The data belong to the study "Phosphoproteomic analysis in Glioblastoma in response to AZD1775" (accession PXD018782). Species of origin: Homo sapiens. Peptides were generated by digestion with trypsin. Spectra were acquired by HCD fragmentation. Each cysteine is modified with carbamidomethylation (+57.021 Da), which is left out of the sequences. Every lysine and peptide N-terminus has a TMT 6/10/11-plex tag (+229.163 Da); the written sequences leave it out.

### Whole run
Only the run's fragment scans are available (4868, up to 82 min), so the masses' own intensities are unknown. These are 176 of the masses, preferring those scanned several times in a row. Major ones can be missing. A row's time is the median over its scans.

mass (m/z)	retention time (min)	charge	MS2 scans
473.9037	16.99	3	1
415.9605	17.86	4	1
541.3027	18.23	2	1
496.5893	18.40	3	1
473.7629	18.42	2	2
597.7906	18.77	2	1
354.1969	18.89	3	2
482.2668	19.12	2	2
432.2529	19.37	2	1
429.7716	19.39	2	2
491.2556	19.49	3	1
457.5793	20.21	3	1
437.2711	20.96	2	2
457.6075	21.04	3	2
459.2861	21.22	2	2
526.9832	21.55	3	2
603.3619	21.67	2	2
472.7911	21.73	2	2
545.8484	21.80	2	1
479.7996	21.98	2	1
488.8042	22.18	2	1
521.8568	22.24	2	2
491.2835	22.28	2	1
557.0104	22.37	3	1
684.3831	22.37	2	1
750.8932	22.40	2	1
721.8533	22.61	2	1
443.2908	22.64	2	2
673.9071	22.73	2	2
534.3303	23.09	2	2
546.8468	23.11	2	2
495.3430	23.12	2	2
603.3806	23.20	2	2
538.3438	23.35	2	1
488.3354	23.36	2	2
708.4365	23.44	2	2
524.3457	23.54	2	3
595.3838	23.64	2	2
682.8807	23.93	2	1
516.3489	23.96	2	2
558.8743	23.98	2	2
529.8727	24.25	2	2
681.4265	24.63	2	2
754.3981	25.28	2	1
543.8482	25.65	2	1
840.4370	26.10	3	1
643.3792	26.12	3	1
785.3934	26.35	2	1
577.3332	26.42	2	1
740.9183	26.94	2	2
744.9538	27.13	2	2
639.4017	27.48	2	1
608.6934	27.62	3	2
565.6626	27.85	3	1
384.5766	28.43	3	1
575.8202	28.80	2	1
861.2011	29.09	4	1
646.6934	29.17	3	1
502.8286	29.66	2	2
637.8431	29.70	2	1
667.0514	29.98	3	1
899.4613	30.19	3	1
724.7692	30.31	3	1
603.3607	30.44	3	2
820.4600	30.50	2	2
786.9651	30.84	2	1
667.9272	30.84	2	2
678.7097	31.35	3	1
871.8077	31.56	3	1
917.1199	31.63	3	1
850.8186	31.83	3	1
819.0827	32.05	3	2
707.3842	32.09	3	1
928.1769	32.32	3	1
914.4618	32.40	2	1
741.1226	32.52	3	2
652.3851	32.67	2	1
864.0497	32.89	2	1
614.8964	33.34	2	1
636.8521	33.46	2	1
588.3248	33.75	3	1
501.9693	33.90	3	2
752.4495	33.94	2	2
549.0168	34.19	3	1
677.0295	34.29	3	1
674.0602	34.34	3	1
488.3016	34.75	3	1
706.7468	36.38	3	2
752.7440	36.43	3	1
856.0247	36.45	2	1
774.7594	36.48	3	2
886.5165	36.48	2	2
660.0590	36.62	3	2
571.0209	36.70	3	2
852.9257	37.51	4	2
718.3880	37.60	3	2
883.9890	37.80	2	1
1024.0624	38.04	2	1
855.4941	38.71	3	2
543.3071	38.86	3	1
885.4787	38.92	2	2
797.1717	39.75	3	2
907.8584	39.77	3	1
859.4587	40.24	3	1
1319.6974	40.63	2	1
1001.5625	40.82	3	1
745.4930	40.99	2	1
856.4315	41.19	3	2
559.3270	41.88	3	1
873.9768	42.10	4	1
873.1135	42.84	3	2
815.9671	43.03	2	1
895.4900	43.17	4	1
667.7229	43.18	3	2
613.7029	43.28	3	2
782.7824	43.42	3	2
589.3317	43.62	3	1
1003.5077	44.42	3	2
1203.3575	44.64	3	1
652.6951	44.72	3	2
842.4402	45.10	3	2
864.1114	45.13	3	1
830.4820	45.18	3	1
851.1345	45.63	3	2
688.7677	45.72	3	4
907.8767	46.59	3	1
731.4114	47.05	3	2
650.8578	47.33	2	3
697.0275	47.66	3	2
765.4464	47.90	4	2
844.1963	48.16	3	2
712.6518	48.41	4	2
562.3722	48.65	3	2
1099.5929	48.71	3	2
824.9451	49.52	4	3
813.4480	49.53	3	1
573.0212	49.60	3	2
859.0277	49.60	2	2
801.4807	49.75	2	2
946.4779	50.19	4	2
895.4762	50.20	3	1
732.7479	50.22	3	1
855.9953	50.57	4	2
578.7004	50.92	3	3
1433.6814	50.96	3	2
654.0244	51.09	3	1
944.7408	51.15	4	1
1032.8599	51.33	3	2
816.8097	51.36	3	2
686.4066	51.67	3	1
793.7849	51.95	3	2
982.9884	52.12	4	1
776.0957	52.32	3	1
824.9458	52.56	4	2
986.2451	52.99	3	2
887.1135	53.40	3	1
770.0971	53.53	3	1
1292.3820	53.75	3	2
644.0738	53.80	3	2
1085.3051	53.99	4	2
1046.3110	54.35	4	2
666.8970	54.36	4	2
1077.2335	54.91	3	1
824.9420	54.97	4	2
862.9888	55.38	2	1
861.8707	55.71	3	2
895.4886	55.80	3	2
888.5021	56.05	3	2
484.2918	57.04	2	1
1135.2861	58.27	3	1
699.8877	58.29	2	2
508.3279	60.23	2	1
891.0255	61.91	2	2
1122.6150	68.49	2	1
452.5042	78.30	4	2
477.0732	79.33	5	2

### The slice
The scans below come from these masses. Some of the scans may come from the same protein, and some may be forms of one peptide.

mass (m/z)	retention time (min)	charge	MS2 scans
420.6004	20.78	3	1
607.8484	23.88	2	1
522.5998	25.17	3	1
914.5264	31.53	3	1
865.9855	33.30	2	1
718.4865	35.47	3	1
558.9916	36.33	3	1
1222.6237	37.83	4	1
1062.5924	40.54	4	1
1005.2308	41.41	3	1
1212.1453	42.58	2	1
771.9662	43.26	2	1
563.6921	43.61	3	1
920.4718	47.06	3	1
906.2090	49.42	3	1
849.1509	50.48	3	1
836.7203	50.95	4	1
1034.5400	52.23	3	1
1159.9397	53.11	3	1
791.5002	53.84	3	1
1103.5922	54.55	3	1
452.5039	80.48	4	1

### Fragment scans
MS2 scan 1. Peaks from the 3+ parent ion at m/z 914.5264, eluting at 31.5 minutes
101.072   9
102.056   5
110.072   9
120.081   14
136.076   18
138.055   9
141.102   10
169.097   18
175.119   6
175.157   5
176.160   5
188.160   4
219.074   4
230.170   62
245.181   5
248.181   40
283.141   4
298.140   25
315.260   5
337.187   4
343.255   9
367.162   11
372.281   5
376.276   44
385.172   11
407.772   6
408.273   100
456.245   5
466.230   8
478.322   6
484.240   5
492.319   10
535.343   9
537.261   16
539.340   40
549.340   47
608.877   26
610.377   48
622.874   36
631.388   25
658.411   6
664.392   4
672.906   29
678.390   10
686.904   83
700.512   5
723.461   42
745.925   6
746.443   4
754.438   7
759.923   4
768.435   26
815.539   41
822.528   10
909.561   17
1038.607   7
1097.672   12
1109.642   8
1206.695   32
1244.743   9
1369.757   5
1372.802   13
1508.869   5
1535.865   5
Candidate: LKDPANFQYPAESVLAYK, probability 99%
Fragment assignments:
  376.276 y1
  539.340 y2
  610.377 y3
  723.461 y4
  822.528 y5
  909.561 y6
  1038.607 y7
  1109.642 y8
  1206.695 y9
  1369.757 y10
  343.255 b1
  700.512 b2
  815.539 b3
  408.273 b3^2
  492.319 b5^2
  1097.672 b6
  549.340 b6^2
  1244.743 b7
  622.874 b7^2
  1372.802 b8
  686.904 b8^2
  1535.865 b9
  768.435 b9^2
  678.390 b8-NH3^2
  759.923 b9-NH3^2
  315.260 a1
  141.102 internal PA-CO
  169.097 internal PA
  283.141 internal PAN
  298.140 internal PAE
  385.172 internal PAES
  484.240 internal PAESV
  101.072 immonium Q
  102.056 immonium E
  120.081 immonium F
  136.076 immonium Y
  230.170 intact tag

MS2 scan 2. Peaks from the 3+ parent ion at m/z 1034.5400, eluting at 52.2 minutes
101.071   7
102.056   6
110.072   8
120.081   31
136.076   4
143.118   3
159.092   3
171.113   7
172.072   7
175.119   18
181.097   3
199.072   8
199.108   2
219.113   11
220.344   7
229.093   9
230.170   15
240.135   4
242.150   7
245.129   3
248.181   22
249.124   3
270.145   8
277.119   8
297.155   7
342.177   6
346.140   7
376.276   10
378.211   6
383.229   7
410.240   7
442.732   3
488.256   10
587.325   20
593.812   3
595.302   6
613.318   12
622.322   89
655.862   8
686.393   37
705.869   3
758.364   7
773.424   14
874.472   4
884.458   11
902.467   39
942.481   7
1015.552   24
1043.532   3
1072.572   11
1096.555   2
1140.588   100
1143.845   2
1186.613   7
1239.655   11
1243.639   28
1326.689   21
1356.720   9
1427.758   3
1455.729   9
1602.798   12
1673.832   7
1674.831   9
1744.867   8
Candidate: EEVVSELGNGIAAFESVPTAIYCFLR at M+1, probability 90%
Fragment assignments:
  175.119 y1
  595.302 y4
  758.364 y5
  942.481 y7
  1043.532 y8
  1140.588 y9
  1239.655 y10
  1326.689 y11
  1455.729 y12
  1602.798 y13
  1673.832 y14
  1744.867 y15
  488.256 b2
  587.325 b3
  686.393 b4
  773.424 b5
  902.467 b6
  1015.552 b7
  1072.572 b8
  1186.613 b9
  1243.639 b10
  1356.720 b11
  1427.758 b12
  884.458 b6-H2O
  874.472 a6
  143.118 internal LG-CO
  171.113 internal LG
  172.072 internal GN
  181.097 internal PT-H2O
  199.108 internal PT
  219.113 internal AF
  229.093 internal GNG
  242.150 internal GIA
  249.124 internal FE-CO
  270.145 internal PTA
  277.119 internal FE
  342.177 internal LGNG
  383.229 internal PTAI
  102.056 immonium E
  120.081 immonium F
  136.076 immonium Y
  230.170 intact tag
  1674.831 y14 iso1

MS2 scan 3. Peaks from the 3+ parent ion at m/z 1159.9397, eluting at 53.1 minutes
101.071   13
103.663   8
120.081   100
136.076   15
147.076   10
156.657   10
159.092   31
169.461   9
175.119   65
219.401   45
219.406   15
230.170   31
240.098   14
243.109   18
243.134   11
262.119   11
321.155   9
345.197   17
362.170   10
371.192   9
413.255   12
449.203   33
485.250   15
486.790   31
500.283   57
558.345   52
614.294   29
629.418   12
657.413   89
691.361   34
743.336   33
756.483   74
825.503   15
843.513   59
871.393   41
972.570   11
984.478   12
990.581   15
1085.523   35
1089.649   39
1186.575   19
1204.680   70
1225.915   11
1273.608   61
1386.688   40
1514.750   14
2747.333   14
Candidate: NTLVVSFVDLEQFNQQLSTTIQEEFYR, probability 90%
Fragment assignments:
  175.119 y1
  485.250 y3
  614.294 y4
  743.336 y5
  871.393 y6
  984.478 y7
  1085.523 y8
  1186.575 y9
  1273.608 y10
  1386.688 y11
  1514.750 y12
  558.345 b3
  657.413 b4
  756.483 b5
  843.513 b6
  990.581 b7
  1089.649 b8
  1204.680 b9
  321.155 y2-NH3
  825.503 b6-H2O
  972.570 b7-H2O
  629.418 a4
  243.109 internal NQ
  243.134 internal LE
  262.119 internal FN
  362.170 internal FVD
  371.192 internal LEQ
  449.203 internal SFVD
  101.071 immonium Q
  120.081 immonium F
  136.076 immonium Y
  230.170 intact tag

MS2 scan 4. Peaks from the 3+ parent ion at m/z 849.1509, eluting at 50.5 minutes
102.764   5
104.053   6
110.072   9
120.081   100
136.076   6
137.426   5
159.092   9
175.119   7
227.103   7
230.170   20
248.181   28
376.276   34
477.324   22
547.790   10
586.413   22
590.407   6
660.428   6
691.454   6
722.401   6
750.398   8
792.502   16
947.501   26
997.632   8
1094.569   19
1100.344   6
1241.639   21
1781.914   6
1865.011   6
Candidate: GFLLDGDFFVAASLATTLTK, probability 90%
Fragment assignments:
  376.276 y1
  477.324 y2
  590.407 y3
  691.454 y4
  792.502 y5
  660.428 b4
  947.501 b7
  1094.569 b8
  1241.639 b9
  120.081 immonium F
  230.170 intact tag

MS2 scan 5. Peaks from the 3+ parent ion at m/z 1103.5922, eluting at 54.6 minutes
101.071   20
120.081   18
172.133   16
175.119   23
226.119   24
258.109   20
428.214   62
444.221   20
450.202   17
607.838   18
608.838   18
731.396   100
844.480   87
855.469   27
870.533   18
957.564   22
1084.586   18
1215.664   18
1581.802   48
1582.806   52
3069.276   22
Candidate: MALDALLQEIALSEPQLCEVLQVAGPDR, probability 90%
Fragment assignments:
  175.119 y1
  444.221 y4
  855.469 y8
  1581.802 y14
  731.396 b5
  844.480 b6
  957.564 b7
  226.119 internal PQ
  258.109 internal QE
  101.071 immonium Q
  1582.806 y14 iso1

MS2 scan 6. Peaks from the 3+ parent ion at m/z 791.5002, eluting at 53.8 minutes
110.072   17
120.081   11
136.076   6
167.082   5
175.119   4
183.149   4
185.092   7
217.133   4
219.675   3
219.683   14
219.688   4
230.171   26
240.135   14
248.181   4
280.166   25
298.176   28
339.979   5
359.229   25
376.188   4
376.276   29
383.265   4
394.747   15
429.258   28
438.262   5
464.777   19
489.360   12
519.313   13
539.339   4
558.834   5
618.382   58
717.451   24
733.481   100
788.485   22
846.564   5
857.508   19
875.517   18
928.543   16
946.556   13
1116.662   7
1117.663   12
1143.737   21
Candidate: AFAVVASALGIPSLLPFLK, probability 99%
Fragment assignments:
  376.276 y1
  489.360 y2
  733.481 y4
  846.564 y5
  1143.737 y8
  519.313 b3
  618.382 b4
  717.451 b5
  788.485 b6
  875.517 b7
  946.556 b8
  1116.662 b10
  857.508 b7-H2O
  928.543 b8-H2O
  167.082 internal PS-H2O
  185.092 internal PS
  280.166 internal IPS-H2O
  298.176 internal IPS
  120.081 immonium F
  230.171 intact tag

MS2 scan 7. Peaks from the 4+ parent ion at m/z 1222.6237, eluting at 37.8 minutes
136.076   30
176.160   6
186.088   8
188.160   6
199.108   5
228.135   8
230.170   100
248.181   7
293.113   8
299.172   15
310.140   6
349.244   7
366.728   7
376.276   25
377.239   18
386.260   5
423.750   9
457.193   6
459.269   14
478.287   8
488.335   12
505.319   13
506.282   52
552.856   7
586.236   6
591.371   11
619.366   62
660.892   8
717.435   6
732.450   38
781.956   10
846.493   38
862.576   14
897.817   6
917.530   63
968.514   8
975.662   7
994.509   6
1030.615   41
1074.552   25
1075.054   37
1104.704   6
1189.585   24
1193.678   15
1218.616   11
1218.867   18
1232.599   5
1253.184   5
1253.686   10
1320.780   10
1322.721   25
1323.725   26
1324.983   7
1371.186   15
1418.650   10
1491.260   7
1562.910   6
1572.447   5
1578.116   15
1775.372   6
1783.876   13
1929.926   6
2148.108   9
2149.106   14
Candidate: FEIINAIYEPTEEECEWKPDEEDEISEELKEK, probability 99%
Fragment assignments:
  376.276 y1
  505.319 y2
  862.576 y3
  975.662 y4
  488.335 y4^2
  1104.704 y5
  552.856 y5^2
  1320.780 y7
  660.892 y7^2
  717.435 y8^2
  1562.910 y9
  781.956 y9^2
  968.514 y12^2
  2148.108 y14
  1074.552 y14^2
  1253.184 y15^2
  897.817 y16^3
  377.239 b1
  506.282 b2
  619.366 b3
  732.450 b4
  846.493 b5
  917.530 b6
  1030.615 b7
  1193.678 b8
  1322.721 b9
  349.244 a1
  478.287 a2
  591.371 a3
  186.088 internal NA
  199.108 internal PT
  228.135 internal IN
  293.113 internal YE
  299.172 internal INA
  457.193 internal EPTE
  586.236 internal PTEEE
  136.076 immonium Y
  230.170 intact tag
  1075.054 y14^2 iso1
  1253.686 y15^2 iso1
  1323.725 b9 iso1
  2149.106 y14 iso1

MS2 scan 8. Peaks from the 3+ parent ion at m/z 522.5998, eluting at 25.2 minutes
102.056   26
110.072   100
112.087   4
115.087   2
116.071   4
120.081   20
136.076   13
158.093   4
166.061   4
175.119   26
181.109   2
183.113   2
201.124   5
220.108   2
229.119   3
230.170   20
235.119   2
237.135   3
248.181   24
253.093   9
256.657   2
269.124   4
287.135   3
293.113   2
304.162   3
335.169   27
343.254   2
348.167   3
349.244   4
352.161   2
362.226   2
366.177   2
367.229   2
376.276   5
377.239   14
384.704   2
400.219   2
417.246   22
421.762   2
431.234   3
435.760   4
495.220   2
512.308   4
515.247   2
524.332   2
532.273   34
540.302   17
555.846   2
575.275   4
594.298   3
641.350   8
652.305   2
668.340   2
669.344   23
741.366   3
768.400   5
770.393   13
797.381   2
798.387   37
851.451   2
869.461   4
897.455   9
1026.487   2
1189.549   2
Candidate: FYEEVHDLER, probability 99%
Fragment assignments:
  175.119 y1
  304.162 y2
  417.246 y3
  532.273 y4
  335.169 y5^2
  768.400 y6
  384.704 y6^2
  1026.487 y8
  1189.549 y9
  377.239 b1
  540.302 b2
  669.344 b3
  798.387 b4
  897.455 b5
  575.275 b7^2
  158.093 y1-NH3
  287.135 y2-NH3
  400.219 y3-NH3
  515.247 y4-NH3
  652.305 y5-NH3
  349.244 a1
  512.308 a2
  641.350 a3
  770.393 a4
  869.461 a5
  201.124 internal EV-CO
  229.119 internal EV
  237.135 internal VH
  253.093 internal HD
  293.113 internal YE
  348.167 internal EVH-H2O
  352.161 internal VHD
  366.177 internal EVH
  495.220 internal EEVH
  102.056 immonium E
  110.072 immonium H
  112.087 immonium R-NH3
  120.081 immonium F
  136.076 immonium Y
  230.170 intact tag

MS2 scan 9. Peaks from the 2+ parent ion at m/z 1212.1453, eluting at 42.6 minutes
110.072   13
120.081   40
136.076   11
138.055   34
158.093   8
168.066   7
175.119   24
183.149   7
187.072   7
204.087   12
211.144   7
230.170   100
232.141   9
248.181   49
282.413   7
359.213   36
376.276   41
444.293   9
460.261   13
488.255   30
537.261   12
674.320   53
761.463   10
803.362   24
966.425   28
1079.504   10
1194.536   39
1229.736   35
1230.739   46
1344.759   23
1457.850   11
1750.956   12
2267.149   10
Candidate: EEADEYIDIGALNGIFVLGR, probability 99%
Fragment assignments:
  175.119 y1
  232.141 y2
  444.293 y4
  761.463 y7
  1229.736 y12
  1344.759 y13
  1457.850 y14
  359.213 b1
  488.255 b2
  674.320 b4
  803.362 b5
  966.425 b6
  1079.504 b7
  1194.536 b8
  158.093 y1-NH3
  460.261 a2
  187.072 internal AD
  120.081 immonium F
  136.076 immonium Y
  230.170 intact tag
  1230.739 y12 iso1

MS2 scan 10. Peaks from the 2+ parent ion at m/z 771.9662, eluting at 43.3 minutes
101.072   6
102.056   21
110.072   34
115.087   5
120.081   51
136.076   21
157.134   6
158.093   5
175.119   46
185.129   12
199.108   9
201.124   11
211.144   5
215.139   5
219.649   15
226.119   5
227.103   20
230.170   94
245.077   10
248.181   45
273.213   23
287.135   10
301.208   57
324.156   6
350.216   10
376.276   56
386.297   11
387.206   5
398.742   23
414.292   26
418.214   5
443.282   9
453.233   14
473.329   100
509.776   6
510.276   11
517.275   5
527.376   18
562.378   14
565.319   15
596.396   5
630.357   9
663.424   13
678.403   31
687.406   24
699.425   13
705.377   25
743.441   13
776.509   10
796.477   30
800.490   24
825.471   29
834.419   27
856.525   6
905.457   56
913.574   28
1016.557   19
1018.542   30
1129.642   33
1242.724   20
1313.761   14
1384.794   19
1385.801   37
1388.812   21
Candidate: AILCLLLGGVER, probability 99%
Fragment assignments:
  175.119 y1
  517.275 y5
  630.357 y6
  743.441 y7
  856.525 y8
  1016.557 y9
  1129.642 y10
  565.319 y10^2
  1242.724 y11
  301.208 b1
  414.292 b2
  527.376 b3
  687.406 b4
  800.490 b5
  913.574 b6
  158.093 y1-NH3
  287.135 y2-NH3
  273.213 a1
  386.297 a2
  387.206 internal ILC
  102.056 immonium E
  230.170 intact tag
Further peaks fit a co-eluting peptide: NVFDEAILAALEPPEPK, 3+, precursor 771.11. Ions: y1 376.276, b2 443.282, y2 473.329, y4 699.425, b4 705.377, y5 796.477, b5 834.419, b6 905.457, b7 1018.542

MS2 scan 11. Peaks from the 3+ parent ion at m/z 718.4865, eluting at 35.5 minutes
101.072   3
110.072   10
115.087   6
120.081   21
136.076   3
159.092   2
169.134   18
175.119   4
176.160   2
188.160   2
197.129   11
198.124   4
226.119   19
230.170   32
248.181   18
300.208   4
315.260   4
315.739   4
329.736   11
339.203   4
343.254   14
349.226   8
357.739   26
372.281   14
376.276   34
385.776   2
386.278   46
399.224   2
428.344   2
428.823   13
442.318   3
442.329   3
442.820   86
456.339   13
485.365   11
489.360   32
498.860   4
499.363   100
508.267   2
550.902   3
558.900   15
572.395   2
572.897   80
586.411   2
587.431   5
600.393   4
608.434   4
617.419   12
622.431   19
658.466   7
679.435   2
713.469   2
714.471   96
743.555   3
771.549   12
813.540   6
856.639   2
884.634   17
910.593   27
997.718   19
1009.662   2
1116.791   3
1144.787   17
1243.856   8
Candidate: KAIIIFVPVPQLK, probability 99%
Fragment assignments:
  376.276 y1
  489.360 y2
  617.419 y3
  714.471 y4
  357.739 y4^2
  813.540 y5
  910.593 y6
  1009.662 y7
  587.431 b1
  658.466 b2
  329.736 b2^2
  771.549 b3
  386.278 b3^2
  884.634 b4
  442.820 b4^2
  997.718 b5
  499.363 b5^2
  1144.787 b6
  572.897 b6^2
  1243.856 b7
  622.431 b7^2
  600.393 y3-NH3
  349.226 y4-NH3^2
  743.555 a3
  856.639 a4
  1116.791 a6
  169.134 internal VP-CO
  197.129 internal VP
  198.124 internal PQ-CO
  226.119 internal PQ
  339.203 internal PQL
  101.072 immonium Q
  120.081 immonium F
  230.170 intact tag

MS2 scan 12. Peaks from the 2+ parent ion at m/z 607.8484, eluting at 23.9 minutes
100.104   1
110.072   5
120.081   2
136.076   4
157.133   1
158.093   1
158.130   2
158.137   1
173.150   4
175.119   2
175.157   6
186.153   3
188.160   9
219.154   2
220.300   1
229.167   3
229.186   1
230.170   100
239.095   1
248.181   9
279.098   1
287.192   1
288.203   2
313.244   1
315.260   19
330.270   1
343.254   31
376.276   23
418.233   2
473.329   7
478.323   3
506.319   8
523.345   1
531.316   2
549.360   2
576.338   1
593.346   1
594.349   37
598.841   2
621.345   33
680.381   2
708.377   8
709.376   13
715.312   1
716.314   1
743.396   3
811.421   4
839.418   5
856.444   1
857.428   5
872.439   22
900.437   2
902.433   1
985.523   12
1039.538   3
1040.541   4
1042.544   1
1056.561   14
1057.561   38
Candidate: unassigned

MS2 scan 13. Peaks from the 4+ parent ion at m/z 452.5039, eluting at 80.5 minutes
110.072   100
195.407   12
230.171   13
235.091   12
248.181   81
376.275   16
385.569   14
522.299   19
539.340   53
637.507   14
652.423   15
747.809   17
Candidate: unidentified

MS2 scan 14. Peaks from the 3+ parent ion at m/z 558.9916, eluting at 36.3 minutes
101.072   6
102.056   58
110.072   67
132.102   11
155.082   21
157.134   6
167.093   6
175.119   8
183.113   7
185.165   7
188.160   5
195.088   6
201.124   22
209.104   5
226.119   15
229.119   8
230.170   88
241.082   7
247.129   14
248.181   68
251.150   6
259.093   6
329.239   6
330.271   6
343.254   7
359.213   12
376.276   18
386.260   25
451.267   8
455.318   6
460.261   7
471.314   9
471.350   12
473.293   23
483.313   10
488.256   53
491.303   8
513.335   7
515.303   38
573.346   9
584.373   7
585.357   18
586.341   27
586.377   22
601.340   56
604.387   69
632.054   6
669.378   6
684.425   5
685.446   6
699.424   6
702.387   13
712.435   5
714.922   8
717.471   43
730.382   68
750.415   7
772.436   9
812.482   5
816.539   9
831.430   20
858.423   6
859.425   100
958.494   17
Candidate: EELEEVIKDI, probability 99%
Fragment assignments:
  132.102 y1
  247.129 y2
  604.387 y3
  717.471 y4
  816.539 y5
  473.293 y6^2
  359.213 b1
  488.256 b2
  601.340 b3
  730.382 b4
  859.425 b5
  958.494 b6
  714.922 b8^2
  772.436 b9^2
  229.119 y2-H2O
  586.377 y3-H2O
  585.357 y8-H2O^2
  460.261 a2
  573.346 a3
  702.387 a4
  831.430 a5
  241.082 internal EE-H2O
  259.093 internal EE
  471.350 internal IK
  685.446 internal VIKD
  102.056 immonium E
  230.170 intact tag

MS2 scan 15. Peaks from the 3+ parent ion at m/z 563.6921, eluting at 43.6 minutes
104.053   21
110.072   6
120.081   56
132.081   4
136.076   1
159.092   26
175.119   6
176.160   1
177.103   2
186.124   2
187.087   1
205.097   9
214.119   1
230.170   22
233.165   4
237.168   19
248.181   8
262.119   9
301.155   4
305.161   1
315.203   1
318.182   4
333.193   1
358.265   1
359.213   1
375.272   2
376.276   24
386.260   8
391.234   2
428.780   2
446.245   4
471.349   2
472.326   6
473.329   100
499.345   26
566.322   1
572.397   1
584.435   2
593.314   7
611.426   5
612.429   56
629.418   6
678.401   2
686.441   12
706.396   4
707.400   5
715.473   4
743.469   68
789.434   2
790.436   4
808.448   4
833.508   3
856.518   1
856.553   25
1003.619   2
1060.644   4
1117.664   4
Candidate: GVLLMLFGGVPK, probability 99%
Fragment assignments:
  376.276 y1
  473.329 y2
  237.168 y2^2
  572.397 y3
  629.418 y4
  686.441 y5
  833.508 y6
  386.260 b2
  499.345 b3
  612.429 b4
  743.469 b5
  856.553 b6
  1003.619 b7
  1060.644 b8
  1117.664 b9
  358.265 a2
  471.349 a3
  584.435 a4
  715.473 a5
  177.103 internal FG-CO
  205.097 internal FG
  214.119 internal GGV
  262.119 internal FGG
  318.182 internal LFG
  104.053 immonium M
  120.081 immonium F
  230.170 intact tag

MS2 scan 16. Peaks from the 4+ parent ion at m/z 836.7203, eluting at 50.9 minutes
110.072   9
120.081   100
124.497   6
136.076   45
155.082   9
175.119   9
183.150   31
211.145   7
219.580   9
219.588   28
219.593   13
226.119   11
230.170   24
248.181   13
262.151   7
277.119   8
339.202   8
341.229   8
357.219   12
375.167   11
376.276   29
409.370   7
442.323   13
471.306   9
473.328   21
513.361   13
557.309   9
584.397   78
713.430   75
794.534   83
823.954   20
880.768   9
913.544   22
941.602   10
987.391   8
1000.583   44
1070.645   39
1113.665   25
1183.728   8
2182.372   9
Candidate: LVAAPLFELYDNAPGYGPIISSLPQLLSR, probability 90%
Fragment assignments:
  175.119 y1
  262.151 y2
  713.430 y6
  357.219 y6^2
  913.544 y8
  1000.583 y9
  1113.665 y10
  442.323 b2
  513.361 b3
  584.397 b4
  794.534 b6
  941.602 b7
  1070.645 b8
  1183.728 b9
  155.082 internal PG
  183.150 internal PL-CO
  211.145 internal PL
  226.119 internal PQ
  277.119 internal FE
  339.202 internal LPQ
  375.167 internal PGYG
  120.081 immonium F
  136.076 immonium Y
  230.170 intact tag

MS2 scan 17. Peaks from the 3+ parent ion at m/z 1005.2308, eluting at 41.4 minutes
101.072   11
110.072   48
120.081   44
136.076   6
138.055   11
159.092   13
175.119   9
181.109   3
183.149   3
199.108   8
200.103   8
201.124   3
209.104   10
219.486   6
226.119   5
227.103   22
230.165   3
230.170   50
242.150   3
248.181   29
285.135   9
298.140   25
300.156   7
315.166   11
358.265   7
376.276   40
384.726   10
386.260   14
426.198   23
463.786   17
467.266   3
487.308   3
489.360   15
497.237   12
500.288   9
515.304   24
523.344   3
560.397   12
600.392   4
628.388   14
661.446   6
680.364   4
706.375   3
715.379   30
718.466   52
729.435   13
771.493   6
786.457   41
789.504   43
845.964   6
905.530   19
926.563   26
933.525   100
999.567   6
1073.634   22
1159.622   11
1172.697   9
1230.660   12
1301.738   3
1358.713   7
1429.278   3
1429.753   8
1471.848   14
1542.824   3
Candidate: GVEITGFPEAQALGLEVFHAGTALK, probability 99%
Fragment assignments:
  376.276 y1
  489.360 y2
  560.397 y3
  661.446 y4
  718.466 y5
  789.504 y6
  926.563 y7
  463.786 y7^2
  1073.634 y8
  1172.697 y9
  1301.738 y10
  1471.848 y12
  386.260 b2
  515.304 b3
  628.388 b4
  729.435 b5
  786.457 b6
  933.525 b7
  1159.622 b9
  1230.660 b10
  1358.713 b11
  1429.753 b12
  1542.824 b13
  771.493 y6-H2O
  358.265 a2
  487.308 a3
  600.392 a4
  905.530 a7
  181.109 internal HA-CO
  199.108 internal PE-CO
  200.103 internal AQ
  209.104 internal HA
  227.103 internal PE
  242.150 internal ALG
  285.135 internal FH
  298.140 internal PEA
  300.156 internal GLE
  426.198 internal PEAQ
  497.237 internal PEAQA
  101.072 immonium Q
  110.072 immonium H
  120.081 immonium F
  230.170 intact tag

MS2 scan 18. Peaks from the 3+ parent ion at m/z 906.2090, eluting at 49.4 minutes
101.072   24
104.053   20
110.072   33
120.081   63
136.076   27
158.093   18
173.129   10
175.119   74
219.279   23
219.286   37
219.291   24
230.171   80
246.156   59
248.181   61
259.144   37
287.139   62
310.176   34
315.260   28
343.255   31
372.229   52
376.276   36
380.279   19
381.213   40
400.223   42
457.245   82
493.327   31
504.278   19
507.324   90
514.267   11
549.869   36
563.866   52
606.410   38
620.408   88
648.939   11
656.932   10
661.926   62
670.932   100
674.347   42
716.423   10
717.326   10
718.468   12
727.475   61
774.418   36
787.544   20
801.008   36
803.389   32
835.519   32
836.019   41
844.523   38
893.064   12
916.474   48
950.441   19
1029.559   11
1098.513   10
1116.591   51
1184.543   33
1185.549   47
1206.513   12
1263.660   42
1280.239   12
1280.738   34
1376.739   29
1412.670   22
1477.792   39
Candidate: LSKPELLTLFSILEGELEAR, probability 99%
Fragment assignments:
  175.119 y1
  246.156 y2
  674.347 y6
  803.389 y7
  916.474 y8
  1029.559 y9
  1116.591 y10
  1263.660 y11
  1376.739 y12
  1477.792 y13
  343.255 b1
  787.544 b3
  507.324 b5^2
  563.866 b6^2
  620.408 b7^2
  670.932 b8^2
  727.475 b9^2
  801.008 b10^2
  844.523 b11^2
  158.093 y1-NH3
  661.926 b8-H2O^2
  718.468 b9-H2O^2
  835.519 b11-H2O^2
  836.019 b11-NH3^2
  315.260 a1
  120.081 immonium F
  230.171 intact tag

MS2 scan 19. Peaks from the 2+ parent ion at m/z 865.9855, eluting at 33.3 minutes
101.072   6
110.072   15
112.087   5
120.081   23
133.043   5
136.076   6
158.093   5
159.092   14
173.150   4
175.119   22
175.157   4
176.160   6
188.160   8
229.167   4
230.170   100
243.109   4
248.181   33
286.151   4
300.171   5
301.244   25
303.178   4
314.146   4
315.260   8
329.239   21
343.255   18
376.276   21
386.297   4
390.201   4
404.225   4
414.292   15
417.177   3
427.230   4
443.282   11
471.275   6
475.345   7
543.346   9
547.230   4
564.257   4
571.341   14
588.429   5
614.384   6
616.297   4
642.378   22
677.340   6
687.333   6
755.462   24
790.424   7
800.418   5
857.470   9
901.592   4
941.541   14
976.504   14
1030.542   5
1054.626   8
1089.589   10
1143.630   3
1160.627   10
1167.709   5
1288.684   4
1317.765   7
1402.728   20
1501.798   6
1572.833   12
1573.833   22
Candidate: VNQAIWLLCTGAR, probability 99%
Fragment assignments:
  175.119 y1
  303.178 y3
  404.225 y4
  564.257 y5
  677.340 y6
  790.424 y7
  976.504 y8
  1089.589 y9
  1160.627 y10
  1288.684 y11
  1402.728 y12
  329.239 b1
  443.282 b2
  571.341 b3
  642.378 b4
  755.462 b5
  941.541 b6
  1054.626 b7
  1167.709 b8
  158.093 y1-NH3
  286.151 y3-NH3
  547.230 y5-NH3
  301.244 a1
  543.346 a3
  614.384 a4
  857.470 parent-NH3^2
  243.109 internal NQ
  300.171 internal IW
  314.146 internal NQA
  427.230 internal NQAI
  101.072 immonium Q
  112.087 immonium R-NH3
  133.043 immonium C(cam)
  159.092 immonium W
  230.170 intact tag

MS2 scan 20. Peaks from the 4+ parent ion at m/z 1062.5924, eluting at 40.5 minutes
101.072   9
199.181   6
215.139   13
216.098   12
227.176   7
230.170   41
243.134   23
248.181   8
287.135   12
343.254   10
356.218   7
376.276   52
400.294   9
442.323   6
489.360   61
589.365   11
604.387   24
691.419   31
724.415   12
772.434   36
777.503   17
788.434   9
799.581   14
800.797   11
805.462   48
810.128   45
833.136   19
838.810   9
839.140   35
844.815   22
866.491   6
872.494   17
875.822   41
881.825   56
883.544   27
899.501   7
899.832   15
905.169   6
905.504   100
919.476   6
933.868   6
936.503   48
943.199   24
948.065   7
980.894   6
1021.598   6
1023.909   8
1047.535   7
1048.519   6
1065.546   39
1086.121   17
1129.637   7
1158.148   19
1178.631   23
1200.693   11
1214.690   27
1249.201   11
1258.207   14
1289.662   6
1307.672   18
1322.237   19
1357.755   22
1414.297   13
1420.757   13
Candidate: IVKPNGEKPDEFESGISQALLELEMNSDLK, probability 99%
Fragment assignments:
  376.276 y1
  489.360 y2
  604.387 y3
  691.419 y4
  805.462 y5
  936.503 y6
  1065.546 y7
  1178.631 y8
  1307.672 y9
  1420.757 y10
  343.254 b1
  442.323 b2
  799.581 b3
  400.294 b3^2
  777.503 b8^2
  883.544 b10^2
  589.365 b10^3
  948.065 b11^2
  1021.598 b12^2
  1086.121 b13^2
  724.415 b13^3
  1129.637 b14^2
  1158.148 b15^2
  772.434 b15^3
  1214.690 b16^2
  810.128 b16^3
  1258.207 b17^2
  839.140 b17^3
  1322.237 b18^2
  881.825 b18^3
  1357.755 b19^2
  905.504 b19^3
  1414.297 b20^2
  943.199 b20^3
  980.894 b21^3
  1023.909 b22^3
  788.434 y5-NH3
  919.476 y6-NH3
  1047.535 y7-H2O
  1048.519 y7-NH3
  1289.662 y9-H2O
  1249.201 b17-H2O^2
  199.181 internal LL-CO
  215.139 internal LE-CO
  216.098 internal SQ
  227.176 internal LL
  243.134 internal LE
  287.135 internal SQA
  356.218 internal LLE
  101.072 immonium Q
  230.170 intact tag

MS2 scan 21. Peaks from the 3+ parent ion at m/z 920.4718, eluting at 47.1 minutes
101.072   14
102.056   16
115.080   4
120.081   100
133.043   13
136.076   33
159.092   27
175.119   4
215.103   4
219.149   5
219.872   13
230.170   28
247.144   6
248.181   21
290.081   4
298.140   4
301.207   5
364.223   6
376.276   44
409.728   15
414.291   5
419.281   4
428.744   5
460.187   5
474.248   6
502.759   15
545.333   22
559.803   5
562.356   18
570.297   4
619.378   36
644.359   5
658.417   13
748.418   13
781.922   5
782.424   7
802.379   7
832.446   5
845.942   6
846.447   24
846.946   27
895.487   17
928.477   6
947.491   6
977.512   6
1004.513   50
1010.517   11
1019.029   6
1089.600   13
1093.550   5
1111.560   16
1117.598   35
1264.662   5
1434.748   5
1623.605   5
Candidate: ALMLCEGLFVADVTDFEGWK, probability 90%
Fragment assignments:
  376.276 y1
  562.356 y2
  619.378 y3
  748.418 y4
  895.487 y5
  1010.517 y6
  1111.560 y7
  301.207 b1
  414.291 b2
  545.333 b3
  658.417 b4
  947.491 b6
  1004.513 b7
  1117.598 b8
  1264.662 b9
  1093.550 y7-H2O
  1089.600 a8
  215.103 internal DV
  219.149 internal FV-CO
  247.144 internal FV
  290.081 internal CE
  460.187 internal LCEG
  102.056 immonium E
  120.081 immonium F
  133.043 immonium C(cam)
  159.092 immonium W
  230.170 intact tag

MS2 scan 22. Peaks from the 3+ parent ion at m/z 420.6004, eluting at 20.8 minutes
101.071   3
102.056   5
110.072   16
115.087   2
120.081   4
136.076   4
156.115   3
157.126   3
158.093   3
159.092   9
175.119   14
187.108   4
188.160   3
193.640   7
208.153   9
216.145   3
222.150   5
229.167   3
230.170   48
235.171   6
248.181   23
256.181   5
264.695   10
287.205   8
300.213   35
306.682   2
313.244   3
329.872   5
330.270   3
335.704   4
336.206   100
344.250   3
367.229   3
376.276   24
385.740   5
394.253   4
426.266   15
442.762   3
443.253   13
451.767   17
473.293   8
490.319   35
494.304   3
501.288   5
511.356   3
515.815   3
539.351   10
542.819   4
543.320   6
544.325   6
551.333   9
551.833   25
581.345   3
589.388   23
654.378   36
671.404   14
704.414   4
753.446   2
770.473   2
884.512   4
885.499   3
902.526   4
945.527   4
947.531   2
Candidate: RGLDVNK, probability 99%
Fragment assignments:
  376.276 y1
  490.319 y2
  589.388 y3
  704.414 y4
  193.640 b1^2
  222.150 b2^2
  671.404 b4
  336.206 b4^2
  770.473 b5
  385.740 b5^2
  884.512 b6
  442.762 b6^2
  473.293 y2-NH3
  426.266 b2-NH3
  539.351 b3-NH3
  654.378 b4-NH3
  753.446 b5-NH3
  230.170 intact tag

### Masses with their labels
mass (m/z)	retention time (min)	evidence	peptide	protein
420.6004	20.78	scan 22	RGLDVNK	CORO1C
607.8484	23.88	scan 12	not assigned	-
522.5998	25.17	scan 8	FYEEVHDLER	NAP1L1 (or a close relative)
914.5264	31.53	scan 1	LKDPANFQYPAESVLAYK	NQO1
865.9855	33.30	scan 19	VNQAIWLLCTGAR	RPS5
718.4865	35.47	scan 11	KAIIIFVPVPQLK	RPS7
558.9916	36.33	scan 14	EELEEVIKDI	PSMA5
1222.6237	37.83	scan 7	FEIINAIYEPTEEECEWKPDEEDEISEELKEK	NAP1L1
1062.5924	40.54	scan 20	IVKPNGEKPDEFESGISQALLELEMNSDLK	RPS7
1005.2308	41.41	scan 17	GVEITGFPEAQALGLEVFHAGTALK	GART
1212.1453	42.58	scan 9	EEADEYIDIGALNGIFVLGR	ACLY
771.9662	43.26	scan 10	AILCLLLGGVER	MCM3
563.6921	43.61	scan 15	GVLLMLFGGVPK	MCM6
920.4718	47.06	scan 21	ALMLCEGLFVADVTDFEGWK	LGALS3BP
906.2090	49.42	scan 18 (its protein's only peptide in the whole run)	LSKPELLTLFSILEGELEAR	CTTNBP2NL (rests on one peptide)
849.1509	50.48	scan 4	GFLLDGDFFVAASLATTLTK	COPB1
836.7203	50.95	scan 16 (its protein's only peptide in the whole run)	LVAAPLFELYDNAPGYGPIISSLPQLLSR	NUDT21 (rests on one peptide)
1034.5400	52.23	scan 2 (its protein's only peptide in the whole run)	EEVVSELGNGIAAFESVPTAIYCFLR at M+1	ADPRS (rests on one peptide)
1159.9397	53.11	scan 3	NTLVVSFVDLEQFNQQLSTTIQEEFYR	MCM6
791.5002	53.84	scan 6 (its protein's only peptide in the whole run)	AFAVVASALGIPSLLPFLK	SF3B1 (rests on one peptide)
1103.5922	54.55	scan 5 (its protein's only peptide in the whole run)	MALDALLQEIALSEPQLCEVLQVAGPDR	ZC3HAV1 (rests on one peptide)
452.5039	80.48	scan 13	not assigned	-

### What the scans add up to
- Scans 3 and 15: 2 peptides of DNA replication licensing factor MCM6 (MCM6, Q14566). These scans cover residues 59-85 and 367-378 of its 821 residues.
- Scans 7 and 8: 2 peptides of Nucleosome assembly protein 1-like 1 (NAP1L1, P55209). These scans cover residues 95-104 and 118-149 of its 391 residues. 1 of the peptides could also come from a close relative.
- Scans 11 and 20: 2 peptides of Small ribosomal subunit protein eS7 (RPS7, P62081). These scans cover residues 8-37 and 58-70 of its 194 residues.